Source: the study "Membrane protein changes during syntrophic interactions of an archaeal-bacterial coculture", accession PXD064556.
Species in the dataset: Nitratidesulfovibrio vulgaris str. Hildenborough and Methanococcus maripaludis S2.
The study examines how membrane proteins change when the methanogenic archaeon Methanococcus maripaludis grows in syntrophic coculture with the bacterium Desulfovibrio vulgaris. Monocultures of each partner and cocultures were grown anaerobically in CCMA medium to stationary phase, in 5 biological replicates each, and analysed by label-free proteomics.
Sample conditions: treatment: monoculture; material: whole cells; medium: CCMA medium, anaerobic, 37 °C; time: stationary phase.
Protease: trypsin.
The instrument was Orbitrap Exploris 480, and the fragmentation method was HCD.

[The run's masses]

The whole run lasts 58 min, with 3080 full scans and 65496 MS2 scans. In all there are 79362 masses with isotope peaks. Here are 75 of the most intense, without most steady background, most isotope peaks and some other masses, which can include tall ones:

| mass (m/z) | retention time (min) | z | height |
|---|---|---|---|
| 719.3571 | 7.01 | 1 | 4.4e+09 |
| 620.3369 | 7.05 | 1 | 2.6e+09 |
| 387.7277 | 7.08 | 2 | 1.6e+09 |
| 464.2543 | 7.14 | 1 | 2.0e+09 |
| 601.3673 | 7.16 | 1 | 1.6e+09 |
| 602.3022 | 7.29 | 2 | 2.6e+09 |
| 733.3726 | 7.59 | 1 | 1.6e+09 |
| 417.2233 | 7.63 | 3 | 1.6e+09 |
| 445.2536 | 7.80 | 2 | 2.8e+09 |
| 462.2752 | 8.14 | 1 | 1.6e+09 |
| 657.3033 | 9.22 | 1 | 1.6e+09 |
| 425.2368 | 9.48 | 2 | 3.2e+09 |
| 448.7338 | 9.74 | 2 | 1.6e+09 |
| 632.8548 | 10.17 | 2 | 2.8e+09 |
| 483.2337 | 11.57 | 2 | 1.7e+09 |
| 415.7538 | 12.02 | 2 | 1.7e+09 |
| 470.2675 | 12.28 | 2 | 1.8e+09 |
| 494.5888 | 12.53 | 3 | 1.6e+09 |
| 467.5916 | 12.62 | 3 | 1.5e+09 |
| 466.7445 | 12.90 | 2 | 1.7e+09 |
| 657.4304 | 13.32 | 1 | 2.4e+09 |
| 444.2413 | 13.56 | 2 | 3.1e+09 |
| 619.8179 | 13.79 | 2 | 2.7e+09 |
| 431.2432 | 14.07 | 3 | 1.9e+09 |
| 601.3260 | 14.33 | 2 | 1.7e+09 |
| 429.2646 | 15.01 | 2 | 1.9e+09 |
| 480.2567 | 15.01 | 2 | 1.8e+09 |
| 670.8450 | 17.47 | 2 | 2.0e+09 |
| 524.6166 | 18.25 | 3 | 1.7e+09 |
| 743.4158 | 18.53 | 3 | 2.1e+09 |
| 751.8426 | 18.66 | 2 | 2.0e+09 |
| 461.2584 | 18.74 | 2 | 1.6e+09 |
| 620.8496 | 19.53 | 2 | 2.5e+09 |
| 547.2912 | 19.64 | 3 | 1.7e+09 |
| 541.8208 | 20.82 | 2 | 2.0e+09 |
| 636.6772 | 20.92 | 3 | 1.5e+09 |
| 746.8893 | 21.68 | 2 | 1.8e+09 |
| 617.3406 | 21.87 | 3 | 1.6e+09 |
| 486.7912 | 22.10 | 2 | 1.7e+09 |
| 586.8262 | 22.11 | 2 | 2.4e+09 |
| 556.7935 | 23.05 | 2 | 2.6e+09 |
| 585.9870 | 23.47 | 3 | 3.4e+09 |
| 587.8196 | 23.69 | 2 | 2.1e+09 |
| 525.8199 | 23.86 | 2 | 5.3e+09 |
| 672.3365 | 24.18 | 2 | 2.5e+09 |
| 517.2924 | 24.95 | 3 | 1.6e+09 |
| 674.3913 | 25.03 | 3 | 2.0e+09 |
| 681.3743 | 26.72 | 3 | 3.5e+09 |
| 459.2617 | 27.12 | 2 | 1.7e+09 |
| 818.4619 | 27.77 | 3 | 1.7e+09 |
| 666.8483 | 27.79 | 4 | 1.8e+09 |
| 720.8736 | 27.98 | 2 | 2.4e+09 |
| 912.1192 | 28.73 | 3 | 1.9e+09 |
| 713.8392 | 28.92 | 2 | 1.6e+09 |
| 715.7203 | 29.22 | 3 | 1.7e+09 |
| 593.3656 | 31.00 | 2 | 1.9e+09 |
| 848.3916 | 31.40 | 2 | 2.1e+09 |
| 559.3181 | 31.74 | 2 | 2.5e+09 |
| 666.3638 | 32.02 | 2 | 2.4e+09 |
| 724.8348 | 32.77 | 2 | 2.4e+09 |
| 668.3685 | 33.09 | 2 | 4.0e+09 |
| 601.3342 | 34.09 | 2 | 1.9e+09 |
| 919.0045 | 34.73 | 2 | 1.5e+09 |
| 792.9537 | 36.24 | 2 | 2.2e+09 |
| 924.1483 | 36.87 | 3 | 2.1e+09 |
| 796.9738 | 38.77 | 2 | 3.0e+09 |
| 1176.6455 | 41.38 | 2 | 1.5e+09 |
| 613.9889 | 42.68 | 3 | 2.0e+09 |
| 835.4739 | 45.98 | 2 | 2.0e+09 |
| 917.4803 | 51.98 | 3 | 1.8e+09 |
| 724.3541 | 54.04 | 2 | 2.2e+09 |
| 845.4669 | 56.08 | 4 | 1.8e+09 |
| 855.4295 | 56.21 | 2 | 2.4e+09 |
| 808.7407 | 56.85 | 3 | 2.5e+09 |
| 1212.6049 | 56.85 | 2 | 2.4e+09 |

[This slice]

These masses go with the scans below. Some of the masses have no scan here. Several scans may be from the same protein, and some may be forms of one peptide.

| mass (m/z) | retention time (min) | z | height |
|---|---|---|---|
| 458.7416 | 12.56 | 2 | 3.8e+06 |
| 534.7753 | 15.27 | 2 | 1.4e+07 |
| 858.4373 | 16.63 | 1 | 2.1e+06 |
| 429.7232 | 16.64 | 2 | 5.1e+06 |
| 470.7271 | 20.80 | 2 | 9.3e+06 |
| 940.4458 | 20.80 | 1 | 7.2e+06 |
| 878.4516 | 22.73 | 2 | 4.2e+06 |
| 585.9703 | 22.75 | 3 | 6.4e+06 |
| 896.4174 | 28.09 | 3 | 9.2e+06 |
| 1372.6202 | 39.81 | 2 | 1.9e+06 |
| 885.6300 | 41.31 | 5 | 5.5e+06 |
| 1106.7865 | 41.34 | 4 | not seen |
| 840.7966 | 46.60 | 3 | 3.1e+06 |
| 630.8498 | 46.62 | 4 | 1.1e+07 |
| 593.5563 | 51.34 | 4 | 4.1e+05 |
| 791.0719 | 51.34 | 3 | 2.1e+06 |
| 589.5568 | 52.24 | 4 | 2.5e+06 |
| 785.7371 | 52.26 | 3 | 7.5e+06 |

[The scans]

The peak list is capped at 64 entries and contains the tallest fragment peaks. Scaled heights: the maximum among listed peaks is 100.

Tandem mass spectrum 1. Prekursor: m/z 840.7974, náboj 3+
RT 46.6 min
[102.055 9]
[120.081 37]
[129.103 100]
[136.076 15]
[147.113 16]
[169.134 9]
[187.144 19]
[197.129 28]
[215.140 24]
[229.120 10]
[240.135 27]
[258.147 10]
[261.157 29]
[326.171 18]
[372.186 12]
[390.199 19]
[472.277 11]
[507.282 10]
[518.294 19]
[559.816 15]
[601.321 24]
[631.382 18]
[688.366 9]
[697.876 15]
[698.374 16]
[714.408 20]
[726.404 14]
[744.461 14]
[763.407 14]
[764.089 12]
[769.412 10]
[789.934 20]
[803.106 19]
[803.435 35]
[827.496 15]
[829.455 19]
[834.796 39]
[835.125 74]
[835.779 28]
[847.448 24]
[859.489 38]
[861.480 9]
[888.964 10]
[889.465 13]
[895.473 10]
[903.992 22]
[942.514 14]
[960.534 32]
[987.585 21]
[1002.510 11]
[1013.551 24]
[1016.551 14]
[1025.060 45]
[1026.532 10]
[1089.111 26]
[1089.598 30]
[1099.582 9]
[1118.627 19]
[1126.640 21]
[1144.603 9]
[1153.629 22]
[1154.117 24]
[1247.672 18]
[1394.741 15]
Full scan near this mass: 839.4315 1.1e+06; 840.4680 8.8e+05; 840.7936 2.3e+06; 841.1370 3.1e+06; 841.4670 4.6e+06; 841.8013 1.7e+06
Fragment ions:
m/z 147.113: y1 +K
m/z 261.157: y2 +N
m/z 390.199: y3 +E
m/z 518.294: y4 +K
m/z 631.382: y5 +L
m/z 744.461: y6 +I
m/z 859.489: y7 +D
m/z 987.585: y8 +K
m/z 1118.627: y9 +M
m/z 559.816: y9++
m/z 1247.672: y10 +E
m/z 1394.741: y11 +F
m/z 697.876: y11++
m/z 789.934: y13++ +AL
m/z 847.448: y14++ +D
m/z 903.992: y15++ +I
m/z 960.534: y16++ +L
m/z 1025.060: y17++ +E
m/z 1089.111: y18++ +K
m/z 726.404: y18+++
m/z 1153.629: y19++ +E
m/z 803.106: y20+++ +T
m/z 215.140: b2 +LT
m/z 472.277: b4 +EK
m/z 601.321: b5 +E
m/z 714.408: b6 +L
m/z 827.496: b7 +I
m/z 942.514: b8 +D
m/z 1013.551: b9 +A
m/z 507.282: b9++
m/z 1126.640: b10 +L
m/z 888.964: b15++
m/z 129.103: y1-H2O
m/z 372.186: y3-H2O
m/z 895.473: y15-NH3++
m/z 1016.551: y17-NH3++
m/z 1144.603: y19-H2O++
m/z 197.129: b2-H2O
m/z 326.171: b3-H2O
m/z 187.144: a2
m/z 834.796: parent-H2O+++
m/z 835.125: parent-NH3+++
m/z 229.120: internal ID
m/z 240.135: internal EK-H2O
m/z 258.147: internal EK
m/z 102.055: imm. E
m/z 120.081: imm. F
m/z 698.374: y11++ M+1
m/z 803.435: y20+++ M+1
m/z 889.465: b15++ M+1
Top candidate: LTEKELIDALFEMKDILKENK (almost certain, 99%)
Source protein: Modulator of DNA gyrase (MMP1525, Q6LX28)

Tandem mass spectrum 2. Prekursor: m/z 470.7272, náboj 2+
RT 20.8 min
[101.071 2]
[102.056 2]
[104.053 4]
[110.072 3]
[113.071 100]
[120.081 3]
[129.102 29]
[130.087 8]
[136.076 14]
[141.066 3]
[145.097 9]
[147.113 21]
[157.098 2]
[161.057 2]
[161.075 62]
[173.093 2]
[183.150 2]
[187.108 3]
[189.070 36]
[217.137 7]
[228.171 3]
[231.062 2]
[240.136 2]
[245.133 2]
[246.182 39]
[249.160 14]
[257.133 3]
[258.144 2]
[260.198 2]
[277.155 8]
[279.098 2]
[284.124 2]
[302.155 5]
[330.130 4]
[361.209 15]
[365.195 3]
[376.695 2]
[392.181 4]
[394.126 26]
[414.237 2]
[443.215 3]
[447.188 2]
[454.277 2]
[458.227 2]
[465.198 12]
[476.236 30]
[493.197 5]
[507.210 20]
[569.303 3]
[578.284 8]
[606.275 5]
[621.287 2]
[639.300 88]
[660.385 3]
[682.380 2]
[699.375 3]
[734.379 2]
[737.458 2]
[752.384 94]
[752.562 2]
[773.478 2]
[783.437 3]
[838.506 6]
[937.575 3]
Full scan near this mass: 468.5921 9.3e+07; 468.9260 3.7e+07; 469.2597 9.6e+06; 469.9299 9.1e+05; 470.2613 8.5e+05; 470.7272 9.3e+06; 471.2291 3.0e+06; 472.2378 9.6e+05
Fragment ions:
m/z 147.113: y1 +K
m/z 246.182: y2 +V
m/z 361.209: y3 +D
m/z 476.236: y4 +D
m/z 639.300: y5 +Y
m/z 752.384: y6 +L
m/z 376.695: y6++
m/z 189.070: b2 +GM
m/z 302.155: b3 +L
m/z 129.102: y1-H2O
m/z 130.087: y1-NH3
m/z 228.171: y2-H2O
m/z 458.227: y4-H2O
m/z 621.287: y5-H2O
m/z 734.379: y6-H2O
m/z 161.075: a2
m/z 217.137: internal ML-CO
m/z 231.062: internal DD
m/z 245.133: internal ML
m/z 249.160: internal LY-CO
m/z 277.155: internal LY
m/z 279.098: internal YD
m/z 330.130: internal DDV
m/z 392.181: internal LYD
m/z 394.126: internal YDD
m/z 493.197: internal YDDV
m/z 507.210: internal LYDD
m/z 104.053: imm. M
m/z 136.076: imm. Y
Top candidate: GMLYDDVK (almost certain, 99%)
Source protein: Modulator of DNA gyrase (MMP1525, Q6LX28)

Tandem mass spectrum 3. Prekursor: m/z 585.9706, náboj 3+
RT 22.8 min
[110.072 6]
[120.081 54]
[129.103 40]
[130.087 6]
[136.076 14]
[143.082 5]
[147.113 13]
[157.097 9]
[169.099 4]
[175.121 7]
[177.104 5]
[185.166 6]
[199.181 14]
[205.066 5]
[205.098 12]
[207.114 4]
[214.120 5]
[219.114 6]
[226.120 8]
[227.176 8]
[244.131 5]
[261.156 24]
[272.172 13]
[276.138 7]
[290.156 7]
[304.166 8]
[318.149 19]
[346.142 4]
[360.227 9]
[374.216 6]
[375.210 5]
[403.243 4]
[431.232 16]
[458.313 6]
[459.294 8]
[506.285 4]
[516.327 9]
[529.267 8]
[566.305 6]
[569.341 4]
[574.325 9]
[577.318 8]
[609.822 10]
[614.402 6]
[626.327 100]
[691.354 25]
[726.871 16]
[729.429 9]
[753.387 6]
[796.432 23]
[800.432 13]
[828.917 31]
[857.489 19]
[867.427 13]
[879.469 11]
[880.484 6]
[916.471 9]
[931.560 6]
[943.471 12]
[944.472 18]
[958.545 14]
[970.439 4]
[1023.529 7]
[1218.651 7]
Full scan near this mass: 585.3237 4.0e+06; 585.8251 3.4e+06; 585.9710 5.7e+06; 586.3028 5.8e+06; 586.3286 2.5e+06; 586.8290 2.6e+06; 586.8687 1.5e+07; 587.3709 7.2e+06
Fragment ions:
m/z 147.113: y1 +K
m/z 261.156: y2 +N
m/z 360.227: y3 +V
m/z 459.294: y4 +V
m/z 574.325: y5 +D
m/z 916.471: y8 +NDI
m/z 566.305: y10++ +SK
m/z 609.822: y11++ +S
m/z 691.354: y12++ +Y
m/z 726.871: y13++ +A
m/z 828.917: y15++ +GF
m/z 157.097: b2 +VG
m/z 304.166: b3 +F
m/z 130.087: y1-NH3
m/z 244.131: y2-NH3
m/z 129.103: a2
m/z 276.138: internal GFA
m/z 120.081: imm. F
m/z 136.076: imm. Y
Top candidate: VGFAYSSKNDIDVVNK (almost certain, 99%)
Source protein: Modulator of DNA gyrase (MMP1525, Q6LX28)
Probable second peptide in the scan: LLM[Oxidation]GIPQEPR (2+), giving y1 175.121, b2 227.176, y2 272.172, b4 431.232, y5 626.327, y7 796.432, y8 943.471

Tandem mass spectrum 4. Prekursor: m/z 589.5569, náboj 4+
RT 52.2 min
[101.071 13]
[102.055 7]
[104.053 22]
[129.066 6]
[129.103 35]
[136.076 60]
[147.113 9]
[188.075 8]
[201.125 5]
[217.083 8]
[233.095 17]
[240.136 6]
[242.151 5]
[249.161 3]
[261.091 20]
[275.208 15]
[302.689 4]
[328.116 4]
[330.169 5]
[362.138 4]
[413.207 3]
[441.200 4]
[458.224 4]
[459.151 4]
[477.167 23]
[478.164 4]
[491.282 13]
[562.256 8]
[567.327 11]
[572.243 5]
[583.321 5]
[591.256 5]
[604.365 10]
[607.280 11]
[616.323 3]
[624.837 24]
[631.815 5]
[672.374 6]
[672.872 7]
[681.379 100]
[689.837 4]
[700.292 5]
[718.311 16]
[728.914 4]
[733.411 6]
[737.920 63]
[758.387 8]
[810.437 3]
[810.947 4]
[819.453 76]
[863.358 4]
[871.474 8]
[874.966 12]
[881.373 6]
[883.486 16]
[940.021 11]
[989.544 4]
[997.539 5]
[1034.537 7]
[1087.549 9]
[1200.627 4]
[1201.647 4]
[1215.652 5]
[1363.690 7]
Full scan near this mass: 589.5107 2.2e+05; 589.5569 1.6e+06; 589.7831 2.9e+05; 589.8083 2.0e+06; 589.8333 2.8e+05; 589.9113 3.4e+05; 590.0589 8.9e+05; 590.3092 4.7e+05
Fragment ions:
m/z 147.113: y1 +K
m/z 275.208: y2 +K
m/z 491.282: y4 +SE
m/z 604.365: y5 +I
m/z 302.689: y5++
m/z 733.411: y6 +E
m/z 567.327: y9++ +RIM
m/z 624.837: y10++ +D
m/z 681.379: y11++ +I
m/z 737.920: y12++ +L
m/z 819.453: y13++ +Y
m/z 883.486: y14++ +Q
m/z 940.021: y15++ +L
m/z 997.539: y16++ +D
m/z 261.091: b2 +ME
m/z 362.138: b3 +T
m/z 477.167: b4 +D
m/z 718.311: b6 +LQ
m/z 881.373: b7 +Y
m/z 689.837: b11++
m/z 129.103: y1-H2O
m/z 616.323: y10-NH3++
m/z 672.374: y11-H2O++
m/z 672.872: y11-NH3++
m/z 728.914: y12-H2O++
m/z 810.947: y13-NH3++
m/z 874.966: y14-NH3++
m/z 459.151: b4-H2O
m/z 572.243: b5-H2O
m/z 700.292: b6-H2O
m/z 863.358: b7-H2O
m/z 233.095: a2
m/z 201.125: internal IS
m/z 217.083: internal TD
m/z 242.151: internal LQ
m/z 330.169: internal TDL
m/z 458.224: internal TDLQ
m/z 101.071: imm. Q
m/z 102.055: imm. E
m/z 104.053: imm. M
m/z 136.076: imm. Y
Top candidate: METDLQYLIDRIMEISEKK (almost certain, 99%)
Source protein: Modulator of DNA gyrase (MMP1525, Q6LX28)

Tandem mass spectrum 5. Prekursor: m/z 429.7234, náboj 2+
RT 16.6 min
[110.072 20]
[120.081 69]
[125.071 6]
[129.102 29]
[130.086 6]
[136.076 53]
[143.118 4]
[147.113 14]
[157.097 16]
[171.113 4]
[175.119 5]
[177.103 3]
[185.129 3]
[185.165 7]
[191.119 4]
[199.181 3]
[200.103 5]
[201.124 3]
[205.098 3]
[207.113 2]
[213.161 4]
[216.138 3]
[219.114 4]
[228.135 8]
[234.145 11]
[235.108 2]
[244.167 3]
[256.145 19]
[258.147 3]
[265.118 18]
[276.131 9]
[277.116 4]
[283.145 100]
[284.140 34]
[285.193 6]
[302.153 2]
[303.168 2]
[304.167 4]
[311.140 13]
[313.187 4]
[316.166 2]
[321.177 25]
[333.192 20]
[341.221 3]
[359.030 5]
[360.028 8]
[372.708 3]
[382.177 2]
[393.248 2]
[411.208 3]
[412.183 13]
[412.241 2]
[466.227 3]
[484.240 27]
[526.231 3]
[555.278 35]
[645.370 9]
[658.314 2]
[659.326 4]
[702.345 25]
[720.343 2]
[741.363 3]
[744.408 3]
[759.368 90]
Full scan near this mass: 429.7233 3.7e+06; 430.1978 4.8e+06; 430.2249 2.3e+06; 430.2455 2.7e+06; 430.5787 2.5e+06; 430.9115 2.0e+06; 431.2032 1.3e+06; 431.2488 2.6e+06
Against scan 3, the neutral mass is about 897.46 Da lighter. Recurring here: scan 3's b2, b3 and y1.
Fragment ions:
m/z 147.113: y1 +K
m/z 234.145: y2 +S
m/z 321.177: y3 +S
m/z 484.240: y4 +Y
m/z 555.278: y5 +A
m/z 702.345: y6 +F
m/z 759.368: y7 +G
m/z 157.097: b2 +VG
m/z 304.167: b3 +F
m/z 130.086: y1-NH3
m/z 216.138: y2-H2O
m/z 303.168: y3-H2O
m/z 466.227: y4-H2O
m/z 741.363: y7-H2O
m/z 129.102: a2
m/z 177.103: internal GF-CO
m/z 191.119: internal FA-CO
m/z 205.098: internal GF
m/z 207.113: internal AY-CO
m/z 219.114: internal FA
m/z 235.108: internal AY
m/z 382.177: internal FAY
m/z 120.081: imm. F
m/z 136.076: imm. Y
Top candidate: VGFAYSSK (almost certain, 99%)
Source protein: Modulator of DNA gyrase (MMP1525, Q6LX28)

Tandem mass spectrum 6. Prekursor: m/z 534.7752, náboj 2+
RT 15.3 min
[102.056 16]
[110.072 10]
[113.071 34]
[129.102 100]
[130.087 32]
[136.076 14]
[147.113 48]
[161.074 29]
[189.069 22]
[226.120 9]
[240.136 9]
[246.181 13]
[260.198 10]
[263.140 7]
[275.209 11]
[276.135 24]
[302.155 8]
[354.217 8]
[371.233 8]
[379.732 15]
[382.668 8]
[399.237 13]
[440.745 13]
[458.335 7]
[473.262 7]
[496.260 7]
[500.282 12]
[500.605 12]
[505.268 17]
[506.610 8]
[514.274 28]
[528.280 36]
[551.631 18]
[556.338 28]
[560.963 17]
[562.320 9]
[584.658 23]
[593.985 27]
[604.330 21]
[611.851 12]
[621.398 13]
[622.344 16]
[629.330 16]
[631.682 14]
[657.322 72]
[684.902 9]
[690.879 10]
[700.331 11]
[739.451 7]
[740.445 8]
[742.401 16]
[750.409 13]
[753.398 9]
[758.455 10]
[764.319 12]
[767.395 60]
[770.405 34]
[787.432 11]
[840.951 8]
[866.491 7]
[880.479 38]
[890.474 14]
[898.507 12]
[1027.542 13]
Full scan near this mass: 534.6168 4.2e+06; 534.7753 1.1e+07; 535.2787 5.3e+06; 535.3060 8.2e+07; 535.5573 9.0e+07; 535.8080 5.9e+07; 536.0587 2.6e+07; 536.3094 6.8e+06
Against scan 2, this peptide measures about 128.10 Da heavier. Shared peaks include scan 2's b2, b3 and y1. Moved by the same mass, divided by the ion's charge: scan 2's y4 to 604.330 (y5 here), y5 to 767.395 (y6 here), y6 to 880.479 (y7 here), y6++ to 440.745 (y7++ here).
Fragment ions:
m/z 147.113: y1 +K
m/z 275.209: y2 +K
m/z 604.330: y5 +DDV
m/z 767.395: y6 +Y
m/z 880.479: y7 +L
m/z 440.745: y7++
m/z 189.069: b2 +GM
m/z 302.155: b3 +L
m/z 129.102: y1-H2O
m/z 130.087: y1-NH3
m/z 161.074: a2
m/z 136.076: imm. Y
Top candidate: GMLYDDVKK (almost certain, 99%)
Source protein: Modulator of DNA gyrase (MMP1525, Q6LX28)
Probable second peptide in the scan: RIEEELKEPQKHYVLVK (4+), giving y2 246.181, b3 399.237, y4 458.335, b4 528.280, y5 621.398, b5 657.322, y6 758.455, b6 770.405, b7 898.507, b8 1027.542

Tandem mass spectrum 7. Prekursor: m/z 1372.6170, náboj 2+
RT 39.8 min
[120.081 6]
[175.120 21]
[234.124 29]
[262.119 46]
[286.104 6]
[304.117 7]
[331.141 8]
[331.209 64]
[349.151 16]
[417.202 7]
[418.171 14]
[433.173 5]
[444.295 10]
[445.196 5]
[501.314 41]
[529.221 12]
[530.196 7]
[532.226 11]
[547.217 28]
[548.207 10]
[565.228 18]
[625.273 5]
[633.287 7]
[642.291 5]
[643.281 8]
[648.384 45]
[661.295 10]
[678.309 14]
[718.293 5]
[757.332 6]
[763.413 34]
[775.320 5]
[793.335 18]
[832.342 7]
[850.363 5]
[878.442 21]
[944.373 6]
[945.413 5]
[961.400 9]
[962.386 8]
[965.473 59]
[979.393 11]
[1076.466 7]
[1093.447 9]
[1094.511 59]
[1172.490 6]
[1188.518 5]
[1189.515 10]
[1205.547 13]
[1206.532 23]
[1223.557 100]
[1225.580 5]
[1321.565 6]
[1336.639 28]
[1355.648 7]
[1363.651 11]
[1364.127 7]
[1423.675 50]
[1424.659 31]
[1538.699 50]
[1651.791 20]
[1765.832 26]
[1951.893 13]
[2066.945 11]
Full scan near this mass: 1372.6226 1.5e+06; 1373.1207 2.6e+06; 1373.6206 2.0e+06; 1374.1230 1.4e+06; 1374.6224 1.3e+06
Fragment ions:
m/z 175.120: y1 +R
m/z 331.209: y3 +GV
m/z 444.295: y4 +I
m/z 501.314: y5 +G
m/z 648.384: y6 +F
m/z 763.413: y7 +D
m/z 878.442: y8 +D
m/z 965.473: y9 +S
m/z 1094.511: y10 +E
m/z 1223.557: y11 +E
m/z 1336.639: y12 +I
m/z 1423.675: y13 +S
m/z 1538.699: y14 +D
m/z 1651.791: y15 +L
m/z 1765.832: y16 +N
m/z 1951.893: y18 +GE
m/z 2066.945: y19 +D
m/z 262.119: b2 +NF
m/z 349.151: b3 +S
m/z 565.228: b5 +SE
m/z 678.309: b6 +L
m/z 793.335: b7 +D
m/z 850.363: b8 +G
m/z 979.393: b9 +E
m/z 1093.447: b10 +N
m/z 1206.532: b11 +L
m/z 1321.565: b12 +D
m/z 1205.547: y11-H2O
m/z 331.141: b3-H2O
m/z 418.171: b4-H2O
m/z 547.217: b5-H2O
m/z 548.207: b5-NH3
m/z 775.320: b7-H2O
m/z 832.342: b8-H2O
m/z 961.400: b9-H2O
m/z 962.386: b9-NH3
m/z 1188.518: b11-H2O
m/z 1189.515: b11-NH3
m/z 234.124: a2
m/z 286.104: internal SSE-H2O
m/z 304.117: internal SSE
m/z 417.202: internal SSEL
m/z 445.196: internal SELD
m/z 120.081: imm. F
Top candidate: NFSSELDGENLDSIEESDDFGIGVR (almost certain, 99%)
Source protein: Modulator of DNA gyrase (MMP1525, Q6LX28)

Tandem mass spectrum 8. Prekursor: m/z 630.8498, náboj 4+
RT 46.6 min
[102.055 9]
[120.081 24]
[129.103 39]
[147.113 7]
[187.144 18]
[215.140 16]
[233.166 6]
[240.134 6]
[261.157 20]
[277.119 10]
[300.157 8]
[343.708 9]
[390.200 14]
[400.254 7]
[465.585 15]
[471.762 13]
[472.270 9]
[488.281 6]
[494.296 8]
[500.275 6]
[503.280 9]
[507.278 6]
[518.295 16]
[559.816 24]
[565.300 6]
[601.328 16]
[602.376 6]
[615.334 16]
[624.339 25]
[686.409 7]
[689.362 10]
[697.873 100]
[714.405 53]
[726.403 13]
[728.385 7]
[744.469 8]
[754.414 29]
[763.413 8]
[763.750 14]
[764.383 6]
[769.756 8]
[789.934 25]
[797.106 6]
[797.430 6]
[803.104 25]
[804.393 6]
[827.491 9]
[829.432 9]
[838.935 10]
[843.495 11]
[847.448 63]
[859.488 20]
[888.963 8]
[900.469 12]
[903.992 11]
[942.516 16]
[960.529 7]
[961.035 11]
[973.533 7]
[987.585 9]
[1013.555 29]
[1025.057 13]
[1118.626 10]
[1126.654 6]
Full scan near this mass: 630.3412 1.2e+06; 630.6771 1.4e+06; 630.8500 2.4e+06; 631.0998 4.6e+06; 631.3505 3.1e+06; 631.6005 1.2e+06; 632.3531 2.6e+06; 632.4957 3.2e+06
Same neutral mass as scan 1, in a different charge state and at about the same time. Recurring here: that scan's y11++, y13++, y14++, y15++, y16++, y17++, y18+++ and y20+++.
Fragment ions:
m/z 147.113: y1 +K
m/z 261.157: y2 +N
m/z 390.200: y3 +E
m/z 518.295: y4 +K
m/z 744.469: y6 +IL
m/z 859.488: y7 +D
m/z 987.585: y8 +K
m/z 494.296: y8++
m/z 1118.626: y9 +M
m/z 559.816: y9++
m/z 624.339: y10++ +E
m/z 697.873: y11++ +F
m/z 465.585: y11+++
m/z 754.414: y12++ +L
m/z 503.280: y12+++
m/z 789.934: y13++ +A
m/z 847.448: y14++ +D
m/z 565.300: y14+++
m/z 903.992: y15++ +I
m/z 960.529: y16++ +L
m/z 1025.057: y17++ +E
m/z 726.403: y18+++ +K
m/z 803.104: y20+++ +TE
m/z 215.140: b2 +LT
m/z 714.405: b6
m/z 827.491: b7 +I
m/z 942.516: b8 +D
m/z 471.762: b8++
m/z 1013.555: b9 +A
m/z 507.278: b9++
m/z 888.963: b15++
m/z 129.103: y1-H2O
m/z 615.334: y10-H2O++
m/z 689.362: y11-NH3++
m/z 838.935: y14-NH3++
m/z 187.144: a2
m/z 686.409: a6
m/z 277.119: internal FE
m/z 300.157: internal IDA
m/z 500.275: internal EKEL
m/z 102.055: imm. E
m/z 120.081: imm. F
m/z 961.035: y16++ M+1
Top candidate: LTEKELIDALFEMKDILKENK (almost certain, 99%)
Source protein: Modulator of DNA gyrase (MMP1525, Q6LX28)

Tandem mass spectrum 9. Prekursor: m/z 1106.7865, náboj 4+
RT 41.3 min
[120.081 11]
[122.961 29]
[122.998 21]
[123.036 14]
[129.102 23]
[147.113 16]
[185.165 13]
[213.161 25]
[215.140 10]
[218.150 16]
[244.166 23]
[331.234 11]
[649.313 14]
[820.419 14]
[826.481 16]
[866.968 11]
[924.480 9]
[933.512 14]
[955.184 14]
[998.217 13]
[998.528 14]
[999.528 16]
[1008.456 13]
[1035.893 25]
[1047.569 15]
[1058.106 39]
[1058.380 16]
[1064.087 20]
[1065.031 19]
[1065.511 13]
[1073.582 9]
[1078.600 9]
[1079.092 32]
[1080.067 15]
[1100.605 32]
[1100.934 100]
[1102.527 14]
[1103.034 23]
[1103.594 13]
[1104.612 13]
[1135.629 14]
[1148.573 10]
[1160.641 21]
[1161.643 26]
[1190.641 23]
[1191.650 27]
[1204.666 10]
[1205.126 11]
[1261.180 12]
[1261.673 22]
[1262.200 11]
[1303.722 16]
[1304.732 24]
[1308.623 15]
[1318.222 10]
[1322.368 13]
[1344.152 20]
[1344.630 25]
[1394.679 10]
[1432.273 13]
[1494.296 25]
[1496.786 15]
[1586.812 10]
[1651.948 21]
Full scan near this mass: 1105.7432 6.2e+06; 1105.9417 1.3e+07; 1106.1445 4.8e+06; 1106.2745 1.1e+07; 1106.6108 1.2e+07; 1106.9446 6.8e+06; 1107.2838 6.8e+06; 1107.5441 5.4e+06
Fragment ions:
m/z 147.113: y1 +K
m/z 244.166: y2 +P
m/z 999.528: y8
m/z 1008.456: y17++
m/z 649.313: b12++
m/z 1148.573: b21++
m/z 1205.126: b22++ +I
m/z 1344.152: b24++ +YD
m/z 129.102: a2
m/z 1102.527: parent-NH3++++
m/z 120.081: imm. F
Top candidate: VGFAYSSKNDIDVVNKAMENLIYDSDTSFSNPEKYTHPK (about even, 60%)
Source protein: Modulator of DNA gyrase (MMP1525, Q6LX28), if the peptide is right
Probable second peptide in the scan: VLIENNINHLPIVDENGKLSGIITSWDIAK (3+), giving b2 213.161, y2 218.150, y3 331.234, y7 820.419, y8 933.512, b10 1160.641, y11 1190.641, y12 1303.722

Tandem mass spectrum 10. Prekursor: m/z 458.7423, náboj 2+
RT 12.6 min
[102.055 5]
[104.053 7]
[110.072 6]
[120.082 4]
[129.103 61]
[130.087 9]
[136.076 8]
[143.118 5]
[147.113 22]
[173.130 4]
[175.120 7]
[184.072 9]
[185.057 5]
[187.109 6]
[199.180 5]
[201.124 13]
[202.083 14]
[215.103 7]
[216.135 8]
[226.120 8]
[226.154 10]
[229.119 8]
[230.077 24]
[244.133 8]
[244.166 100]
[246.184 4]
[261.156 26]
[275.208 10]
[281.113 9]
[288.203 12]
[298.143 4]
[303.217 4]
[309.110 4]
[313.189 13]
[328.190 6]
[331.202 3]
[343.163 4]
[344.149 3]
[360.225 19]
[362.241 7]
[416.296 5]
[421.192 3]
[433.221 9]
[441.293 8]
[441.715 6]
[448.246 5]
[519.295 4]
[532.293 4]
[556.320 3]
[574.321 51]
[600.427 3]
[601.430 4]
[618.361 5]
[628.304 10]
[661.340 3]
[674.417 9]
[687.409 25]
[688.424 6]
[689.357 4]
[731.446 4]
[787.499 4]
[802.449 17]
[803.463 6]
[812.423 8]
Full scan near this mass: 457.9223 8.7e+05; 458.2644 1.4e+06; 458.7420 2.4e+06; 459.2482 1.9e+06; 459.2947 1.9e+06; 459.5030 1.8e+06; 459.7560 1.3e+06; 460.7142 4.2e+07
Compared with scan 3, this peptide measures about 839.42 Da lighter. The peaks in common include that scan's y1, y2, y3 and y5.
Fragment ions:
m/z 147.113: y1 +K
m/z 261.156: y2 +N
m/z 360.225: y3 +V
m/z 574.321: y5 +DV
m/z 687.409: y6 +I
m/z 230.077: b2 +ND
m/z 343.163: b3 +I
m/z 129.103: y1-H2O
m/z 130.087: y1-NH3
m/z 244.133: y2-NH3
m/z 202.083: a2
m/z 313.189: internal VVN
m/z 328.190: internal IDV
m/z 344.149: internal DID
Top candidate: NDIDVVNK (about even, 60%)
Source protein: Modulator of DNA gyrase (MMP1525, Q6LX28), if the peptide is right
Probable second peptide in the scan: REFVEANEKIVSEKR (4+), giving y1 175.120, y2 303.217, b3 433.221, b4 532.293, y5 618.361, y6 731.446

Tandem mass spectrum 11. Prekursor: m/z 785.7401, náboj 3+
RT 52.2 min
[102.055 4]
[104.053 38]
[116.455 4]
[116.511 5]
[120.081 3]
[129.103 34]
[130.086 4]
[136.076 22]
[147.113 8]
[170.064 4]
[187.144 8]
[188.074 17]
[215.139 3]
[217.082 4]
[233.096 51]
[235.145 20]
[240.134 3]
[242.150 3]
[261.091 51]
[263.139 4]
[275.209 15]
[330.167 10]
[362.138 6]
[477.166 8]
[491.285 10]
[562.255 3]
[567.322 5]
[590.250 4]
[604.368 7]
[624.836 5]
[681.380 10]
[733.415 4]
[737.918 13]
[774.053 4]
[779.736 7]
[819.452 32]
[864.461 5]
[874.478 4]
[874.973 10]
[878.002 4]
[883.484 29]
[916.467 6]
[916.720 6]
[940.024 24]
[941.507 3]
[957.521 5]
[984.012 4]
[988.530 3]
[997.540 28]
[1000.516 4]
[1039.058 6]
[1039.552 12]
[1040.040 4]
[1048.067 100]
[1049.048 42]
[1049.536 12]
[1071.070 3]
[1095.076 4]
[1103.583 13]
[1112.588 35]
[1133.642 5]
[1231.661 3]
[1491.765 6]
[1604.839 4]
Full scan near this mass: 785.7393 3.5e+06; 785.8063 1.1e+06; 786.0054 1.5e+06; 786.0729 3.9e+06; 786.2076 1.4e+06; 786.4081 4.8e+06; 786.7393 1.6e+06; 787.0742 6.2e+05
Same neutral mass as scan 4, in a different charge state and at about the same time. Recurring here: scan 4's y9++, y10++, y11++, y12++, y13++, y14++, y15++ and y16++.
Fragment ions:
m/z 147.113: y1 +K
m/z 275.209: y2 +K
m/z 491.285: y4 +SE
m/z 604.368: y5 +I
m/z 733.415: y6 +E
m/z 864.461: y7 +M
m/z 1133.642: y9 +RI
m/z 567.322: y9++
m/z 624.836: y10++ +D
m/z 681.380: y11++ +I
m/z 737.918: y12++ +L
m/z 819.452: y13++ +Y
m/z 883.484: y14++ +Q
m/z 940.024: y15++ +L
m/z 997.540: y16++ +D
m/z 1048.067: y17++ +T
m/z 1112.588: y18++ +E
m/z 261.091: b2 +ME
m/z 362.138: b3 +T
m/z 477.166: b4 +D
m/z 590.250: b5 +L
m/z 1491.765: b12
m/z 129.103: y1-H2O
m/z 130.086: y1-NH3
m/z 874.478: y14-H2O++
m/z 874.973: y14-NH3++
m/z 988.530: y16-H2O++
m/z 1039.058: y17-H2O++
m/z 1039.552: y17-NH3++
m/z 1103.583: y18-H2O++
m/z 233.096: a2
m/z 562.255: a5
m/z 779.736: parent-H2O+++
m/z 217.082: internal TD
m/z 242.150: internal LQ
m/z 330.167: internal TDL
m/z 102.055: imm. E
m/z 104.053: imm. M
m/z 136.076: imm. Y
Top candidate: METDLQYLIDRIMEISEKK (almost certain, 99%)
Source protein: Modulator of DNA gyrase (MMP1525, Q6LX28)

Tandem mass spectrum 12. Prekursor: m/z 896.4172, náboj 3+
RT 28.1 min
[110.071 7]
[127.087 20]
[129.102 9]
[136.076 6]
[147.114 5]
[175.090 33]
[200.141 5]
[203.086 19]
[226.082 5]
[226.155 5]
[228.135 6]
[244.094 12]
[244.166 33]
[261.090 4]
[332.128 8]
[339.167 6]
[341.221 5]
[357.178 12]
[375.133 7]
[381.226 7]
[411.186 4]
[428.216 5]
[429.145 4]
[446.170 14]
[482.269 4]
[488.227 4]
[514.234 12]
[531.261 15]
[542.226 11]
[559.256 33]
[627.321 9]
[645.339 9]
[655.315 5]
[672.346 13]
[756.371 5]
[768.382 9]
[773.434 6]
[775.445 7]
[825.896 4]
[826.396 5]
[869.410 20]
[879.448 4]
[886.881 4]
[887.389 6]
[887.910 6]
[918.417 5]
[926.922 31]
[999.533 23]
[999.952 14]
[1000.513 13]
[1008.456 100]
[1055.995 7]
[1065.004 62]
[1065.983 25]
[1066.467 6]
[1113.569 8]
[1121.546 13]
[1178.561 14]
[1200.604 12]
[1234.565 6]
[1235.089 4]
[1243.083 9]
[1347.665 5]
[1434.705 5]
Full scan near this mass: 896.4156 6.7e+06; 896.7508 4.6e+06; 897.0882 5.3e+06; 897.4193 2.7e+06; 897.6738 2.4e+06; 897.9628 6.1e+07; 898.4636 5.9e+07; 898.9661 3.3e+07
Fragment ions:
m/z 147.114: y1 +K
m/z 244.166: y2 +P
m/z 381.226: y3 +H
m/z 482.269: y4 +T
m/z 645.339: y5 +Y
m/z 773.434: y6 +K
m/z 999.533: y8 +PE
m/z 1113.569: y9 +N
m/z 1200.604: y10 +S
m/z 1347.665: y11 +F
m/z 1434.705: y12 +S
m/z 768.382: y13++ +T
m/z 825.896: y14++ +D
m/z 869.410: y15++ +S
m/z 926.922: y16++ +D
m/z 1008.456: y17++ +Y
m/z 1065.004: y18++ +I
m/z 1121.546: y19++ +L
m/z 1178.561: y20++ +N
m/z 1243.083: y21++ +E
m/z 203.086: b2 +AM
m/z 332.128: b3 +E
m/z 446.170: b4 +N
m/z 559.256: b5 +L
m/z 672.346: b6 +I
m/z 129.102: y1-H2O
m/z 226.155: y2-H2O
m/z 627.321: y5-H2O
m/z 918.417: y16-NH3++
m/z 999.952: y17-NH3++
m/z 1055.995: y18-H2O++
m/z 1234.565: y21-NH3++
m/z 429.145: b4-NH3
m/z 542.226: b5-NH3
m/z 655.315: b6-NH3
m/z 175.090: a2
m/z 531.261: a5
m/z 200.141: internal NL-CO
m/z 226.082: internal EN-H2O
m/z 228.135: internal NL
m/z 244.094: internal EN
m/z 261.090: internal ME
m/z 339.167: internal ENL-H2O
m/z 341.221: internal NLI
m/z 357.178: internal ENL
m/z 375.133: internal MEN
m/z 756.371: internal PEKYTH
m/z 110.071: imm. H
m/z 136.076: imm. Y
m/z 826.396: y14++ M+1
Top candidate: AMENLIYDSDTSFSNPEKYTHPK (almost certain, 99%)
Source protein: Modulator of DNA gyrase (MMP1525, Q6LX28)

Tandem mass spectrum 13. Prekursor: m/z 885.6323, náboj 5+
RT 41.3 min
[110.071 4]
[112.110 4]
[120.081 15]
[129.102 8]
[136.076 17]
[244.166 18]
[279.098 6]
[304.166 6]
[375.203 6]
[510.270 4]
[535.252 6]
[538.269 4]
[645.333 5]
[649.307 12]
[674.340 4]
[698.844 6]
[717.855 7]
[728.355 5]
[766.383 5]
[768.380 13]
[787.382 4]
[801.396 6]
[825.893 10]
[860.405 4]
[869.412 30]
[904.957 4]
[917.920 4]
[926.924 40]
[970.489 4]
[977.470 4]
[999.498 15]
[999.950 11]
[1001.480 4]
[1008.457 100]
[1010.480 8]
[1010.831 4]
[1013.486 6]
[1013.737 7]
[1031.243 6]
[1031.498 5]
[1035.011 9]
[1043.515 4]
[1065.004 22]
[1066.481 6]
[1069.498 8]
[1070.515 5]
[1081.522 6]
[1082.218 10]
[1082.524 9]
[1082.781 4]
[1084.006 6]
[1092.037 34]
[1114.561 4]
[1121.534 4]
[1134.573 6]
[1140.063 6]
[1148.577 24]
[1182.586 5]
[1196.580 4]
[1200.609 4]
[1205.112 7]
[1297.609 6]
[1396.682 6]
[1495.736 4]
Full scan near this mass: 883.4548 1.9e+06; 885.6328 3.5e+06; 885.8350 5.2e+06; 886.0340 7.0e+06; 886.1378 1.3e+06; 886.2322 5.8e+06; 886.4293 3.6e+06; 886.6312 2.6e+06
Compared with scan 12, the neutral mass is about 1736.90 Da heavier. Recurring here: scan 12's y10, y13++, y14++, y15++, y16++, y17++, y18++ and y19++.
Fragment ions:
m/z 244.166: y2 +PK
m/z 645.333: y5 +YTH
m/z 1200.609: y10
m/z 674.340: y11++ +F
m/z 717.855: y12++ +S
m/z 768.380: y13++ +T
m/z 825.893: y14++ +D
m/z 869.412: y15++ +S
m/z 926.924: y16++ +D
m/z 1008.457: y17++ +Y
m/z 1065.004: y18++ +I
m/z 1121.534: y19++ +L
m/z 1081.522: y28+++
m/z 304.166: b3 +VGF
m/z 375.203: b4 +A
m/z 538.269: b5 +Y
m/z 1069.498: b10
m/z 535.252: b10++
m/z 1182.586: b11 +I
m/z 1297.609: b12 +D
m/z 649.307: b12++
m/z 1396.682: b13 +V
m/z 698.844: b13++
m/z 1495.736: b14 +V
m/z 904.957: b17++ +NKA
m/z 970.489: b18++ +M
m/z 1035.011: b19++ +E
m/z 1092.037: b20++ +N
m/z 728.355: b20+++
m/z 1148.577: b21++ +L
m/z 1205.112: b22++ +I
m/z 860.405: y15-H2O++
m/z 917.920: y16-H2O++
m/z 999.950: y17-NH3++
m/z 1140.063: b21-NH3++
m/z 129.102: a2
m/z 510.270: a5
m/z 279.098: internal YD
m/z 110.071: imm. H
m/z 120.081: imm. F
m/z 136.076: imm. Y
Top candidate: VGFAYSSKNDIDVVNKAMENLIYDSDTSFSNPEKYTHPK (almost certain, 99%)
Source protein: Modulator of DNA gyrase (MMP1525, Q6LX28)

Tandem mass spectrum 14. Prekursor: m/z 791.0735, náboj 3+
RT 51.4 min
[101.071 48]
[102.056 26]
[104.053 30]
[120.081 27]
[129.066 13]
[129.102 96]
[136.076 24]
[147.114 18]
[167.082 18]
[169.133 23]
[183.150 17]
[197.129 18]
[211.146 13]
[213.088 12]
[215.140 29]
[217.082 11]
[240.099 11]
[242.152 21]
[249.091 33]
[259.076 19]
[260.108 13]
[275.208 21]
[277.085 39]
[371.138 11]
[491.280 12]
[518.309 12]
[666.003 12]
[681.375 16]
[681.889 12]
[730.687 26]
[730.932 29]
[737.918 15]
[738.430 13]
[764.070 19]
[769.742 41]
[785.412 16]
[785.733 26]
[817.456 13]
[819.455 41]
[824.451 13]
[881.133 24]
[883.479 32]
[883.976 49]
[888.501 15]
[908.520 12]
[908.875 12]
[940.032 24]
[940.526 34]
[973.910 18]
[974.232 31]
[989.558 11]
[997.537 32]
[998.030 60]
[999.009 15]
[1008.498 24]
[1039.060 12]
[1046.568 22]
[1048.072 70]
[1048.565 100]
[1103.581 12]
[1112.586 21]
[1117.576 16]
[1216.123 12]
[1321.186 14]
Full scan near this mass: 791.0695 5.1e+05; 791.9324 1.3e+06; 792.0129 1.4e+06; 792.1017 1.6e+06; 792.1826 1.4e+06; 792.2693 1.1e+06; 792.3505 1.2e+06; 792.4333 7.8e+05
Against scan 4, this peptide measures about 16.00 Da heavier. The peaks in common include scan 4's y2, y4, y11++, y12++, y13++, y14++, y15++ and y16++. Shifted by that mass: that scan's b2 to 277.085.
Fragment ions:
m/z 147.114: y1 +K
m/z 275.208: y2 +K
m/z 491.280: y4 +SE
m/z 681.375: y11++
m/z 737.918: y12++ +L
m/z 819.455: y13++ +Y
m/z 883.479: y14++ +Q
m/z 940.032: y15++ +L
m/z 997.537: y16++ +D
m/z 1048.072: y17++ +T
m/z 1112.586: y18++ +E
m/z 277.085: b2 +M[Oxidation]E
m/z 129.102: y1-H2O
m/z 1039.060: y17-H2O++
m/z 1103.581: y18-H2O++
m/z 213.088: b2-CH4SO
m/z 259.076: b2-H2O
m/z 249.091: a2
m/z 101.071: imm. Q
m/z 102.056: imm. E
m/z 104.053: imm. M
m/z 136.076: imm. Y
m/z 883.976: y14++ M+1
m/z 940.526: y15++ M+1
m/z 998.030: y16++ M+1
m/z 1048.565: y17++ M+1
Top candidate: M[Oxidation]ETDLQYLIDRIMEISEKK (almost certain, 99%)
Source protein: Modulator of DNA gyrase (MMP1525, Q6LX28)

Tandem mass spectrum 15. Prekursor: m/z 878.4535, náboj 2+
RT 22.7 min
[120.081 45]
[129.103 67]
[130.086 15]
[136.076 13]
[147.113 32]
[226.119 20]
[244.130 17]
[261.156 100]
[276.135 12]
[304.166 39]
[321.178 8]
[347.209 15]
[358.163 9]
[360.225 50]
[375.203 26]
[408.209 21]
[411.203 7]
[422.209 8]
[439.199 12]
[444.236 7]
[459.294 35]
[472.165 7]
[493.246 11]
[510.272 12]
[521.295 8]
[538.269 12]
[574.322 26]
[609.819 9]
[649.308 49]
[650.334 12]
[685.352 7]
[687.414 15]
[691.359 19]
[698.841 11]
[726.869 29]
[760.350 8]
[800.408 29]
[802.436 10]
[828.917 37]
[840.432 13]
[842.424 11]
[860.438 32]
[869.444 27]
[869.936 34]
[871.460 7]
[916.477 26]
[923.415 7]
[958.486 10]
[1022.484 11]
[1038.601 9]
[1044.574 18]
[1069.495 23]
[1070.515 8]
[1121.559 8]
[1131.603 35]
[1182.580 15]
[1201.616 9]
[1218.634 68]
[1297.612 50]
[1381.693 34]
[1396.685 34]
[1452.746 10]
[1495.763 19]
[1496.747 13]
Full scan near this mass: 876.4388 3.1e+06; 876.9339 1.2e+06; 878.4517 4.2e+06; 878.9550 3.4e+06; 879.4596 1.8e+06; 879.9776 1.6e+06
The same neutral mass as scan 3, at another charge and at about the same time. Shared peaks include scan 3's y3, y4, y5, y8, y11++, y12++, y13++ and y15++.
Fragment ions:
m/z 147.113: y1 +K
m/z 261.156: y2 +N
m/z 360.225: y3 +V
m/z 459.294: y4 +V
m/z 574.322: y5 +D
m/z 687.414: y6 +I
m/z 802.436: y7 +D
m/z 916.477: y8 +N
m/z 1044.574: y9 +K
m/z 1131.603: y10 +S
m/z 1218.634: y11 +S
m/z 609.819: y11++
m/z 1381.693: y12 +Y
m/z 691.359: y12++
m/z 1452.746: y13 +A
m/z 726.869: y13++
m/z 800.408: y14++ +F
m/z 828.917: y15++ +G
m/z 304.166: b3 +VGF
m/z 375.203: b4 +A
m/z 538.269: b5 +Y
m/z 840.432: b8 +SSK
m/z 1069.495: b10 +ND
m/z 1182.580: b11 +I
m/z 1297.612: b12 +D
m/z 649.308: b12++
m/z 1396.685: b13 +V
m/z 698.841: b13++
m/z 1495.763: b14 +V
m/z 130.086: y1-NH3
m/z 244.130: y2-NH3
m/z 1201.616: y11-NH3
m/z 129.103: a2
m/z 347.209: a4
m/z 510.272: a5
m/z 869.444: parent-H2O++
m/z 869.936: parent-NH3++
m/z 276.135: internal GFA
m/z 439.199: internal GFAY
m/z 120.081: imm. F
m/z 136.076: imm. Y
Top candidate: VGFAYSSKNDIDVVNK (almost certain, 99%)
Source protein: Modulator of DNA gyrase (MMP1525, Q6LX28)

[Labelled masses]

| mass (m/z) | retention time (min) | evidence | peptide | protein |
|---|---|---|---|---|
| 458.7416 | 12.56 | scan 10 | NDIDVVNK (uncertain) | Modulator of DNA gyrase (Q6LX28), if the peptide is right |
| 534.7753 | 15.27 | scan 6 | GMLYDDVKK | Modulator of DNA gyrase (Q6LX28) |
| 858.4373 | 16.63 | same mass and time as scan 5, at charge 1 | VGFAYSSK | Modulator of DNA gyrase (Q6LX28) |
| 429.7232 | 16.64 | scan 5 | VGFAYSSK | Modulator of DNA gyrase (Q6LX28) |
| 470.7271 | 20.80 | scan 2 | GMLYDDVK | Modulator of DNA gyrase (Q6LX28) |
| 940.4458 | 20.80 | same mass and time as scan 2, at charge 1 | GMLYDDVK | Modulator of DNA gyrase (Q6LX28) |
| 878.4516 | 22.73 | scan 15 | VGFAYSSKNDIDVVNK | Modulator of DNA gyrase (Q6LX28) |
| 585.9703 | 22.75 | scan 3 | VGFAYSSKNDIDVVNK | Modulator of DNA gyrase (Q6LX28) |
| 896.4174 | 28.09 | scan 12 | AMENLIYDSDTSFSNPEKYTHPK | Modulator of DNA gyrase (Q6LX28) |
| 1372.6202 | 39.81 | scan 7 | NFSSELDGENLDSIEESDDFGIGVR | Modulator of DNA gyrase (Q6LX28) |
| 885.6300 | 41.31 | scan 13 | VGFAYSSKNDIDVVNKAMENLIYDSDTSFSNPEKYTHPK | Modulator of DNA gyrase (Q6LX28) |
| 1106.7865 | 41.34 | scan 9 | VGFAYSSKNDIDVVNKAMENLIYDSDTSFSNPEKYTHPK (uncertain) | Modulator of DNA gyrase (Q6LX28), if the peptide is right |
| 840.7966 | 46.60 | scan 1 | LTEKELIDALFEMKDILKENK | Modulator of DNA gyrase (Q6LX28) |
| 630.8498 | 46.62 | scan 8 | LTEKELIDALFEMKDILKENK | Modulator of DNA gyrase (Q6LX28) |
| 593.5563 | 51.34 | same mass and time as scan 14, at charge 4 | M[Oxidation]ETDLQYLIDRIMEISEKK | Modulator of DNA gyrase (Q6LX28) |
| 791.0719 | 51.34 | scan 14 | M[Oxidation]ETDLQYLIDRIMEISEKK | Modulator of DNA gyrase (Q6LX28) |
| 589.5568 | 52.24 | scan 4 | METDLQYLIDRIMEISEKK | Modulator of DNA gyrase (Q6LX28) |
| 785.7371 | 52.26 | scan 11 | METDLQYLIDRIMEISEKK | Modulator of DNA gyrase (Q6LX28) |

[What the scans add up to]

- Scans 1, 2, 3, 4, 5, 6, 7, 8, 11, 12, 13, 14 and 15: 9 peptides of Modulator of DNA gyrase (MMP1525, Q6LX28). These scans cover residues 1-19, 32-56 and 63-131 of its 420 residues. Scans 9 and 10 may belong here too.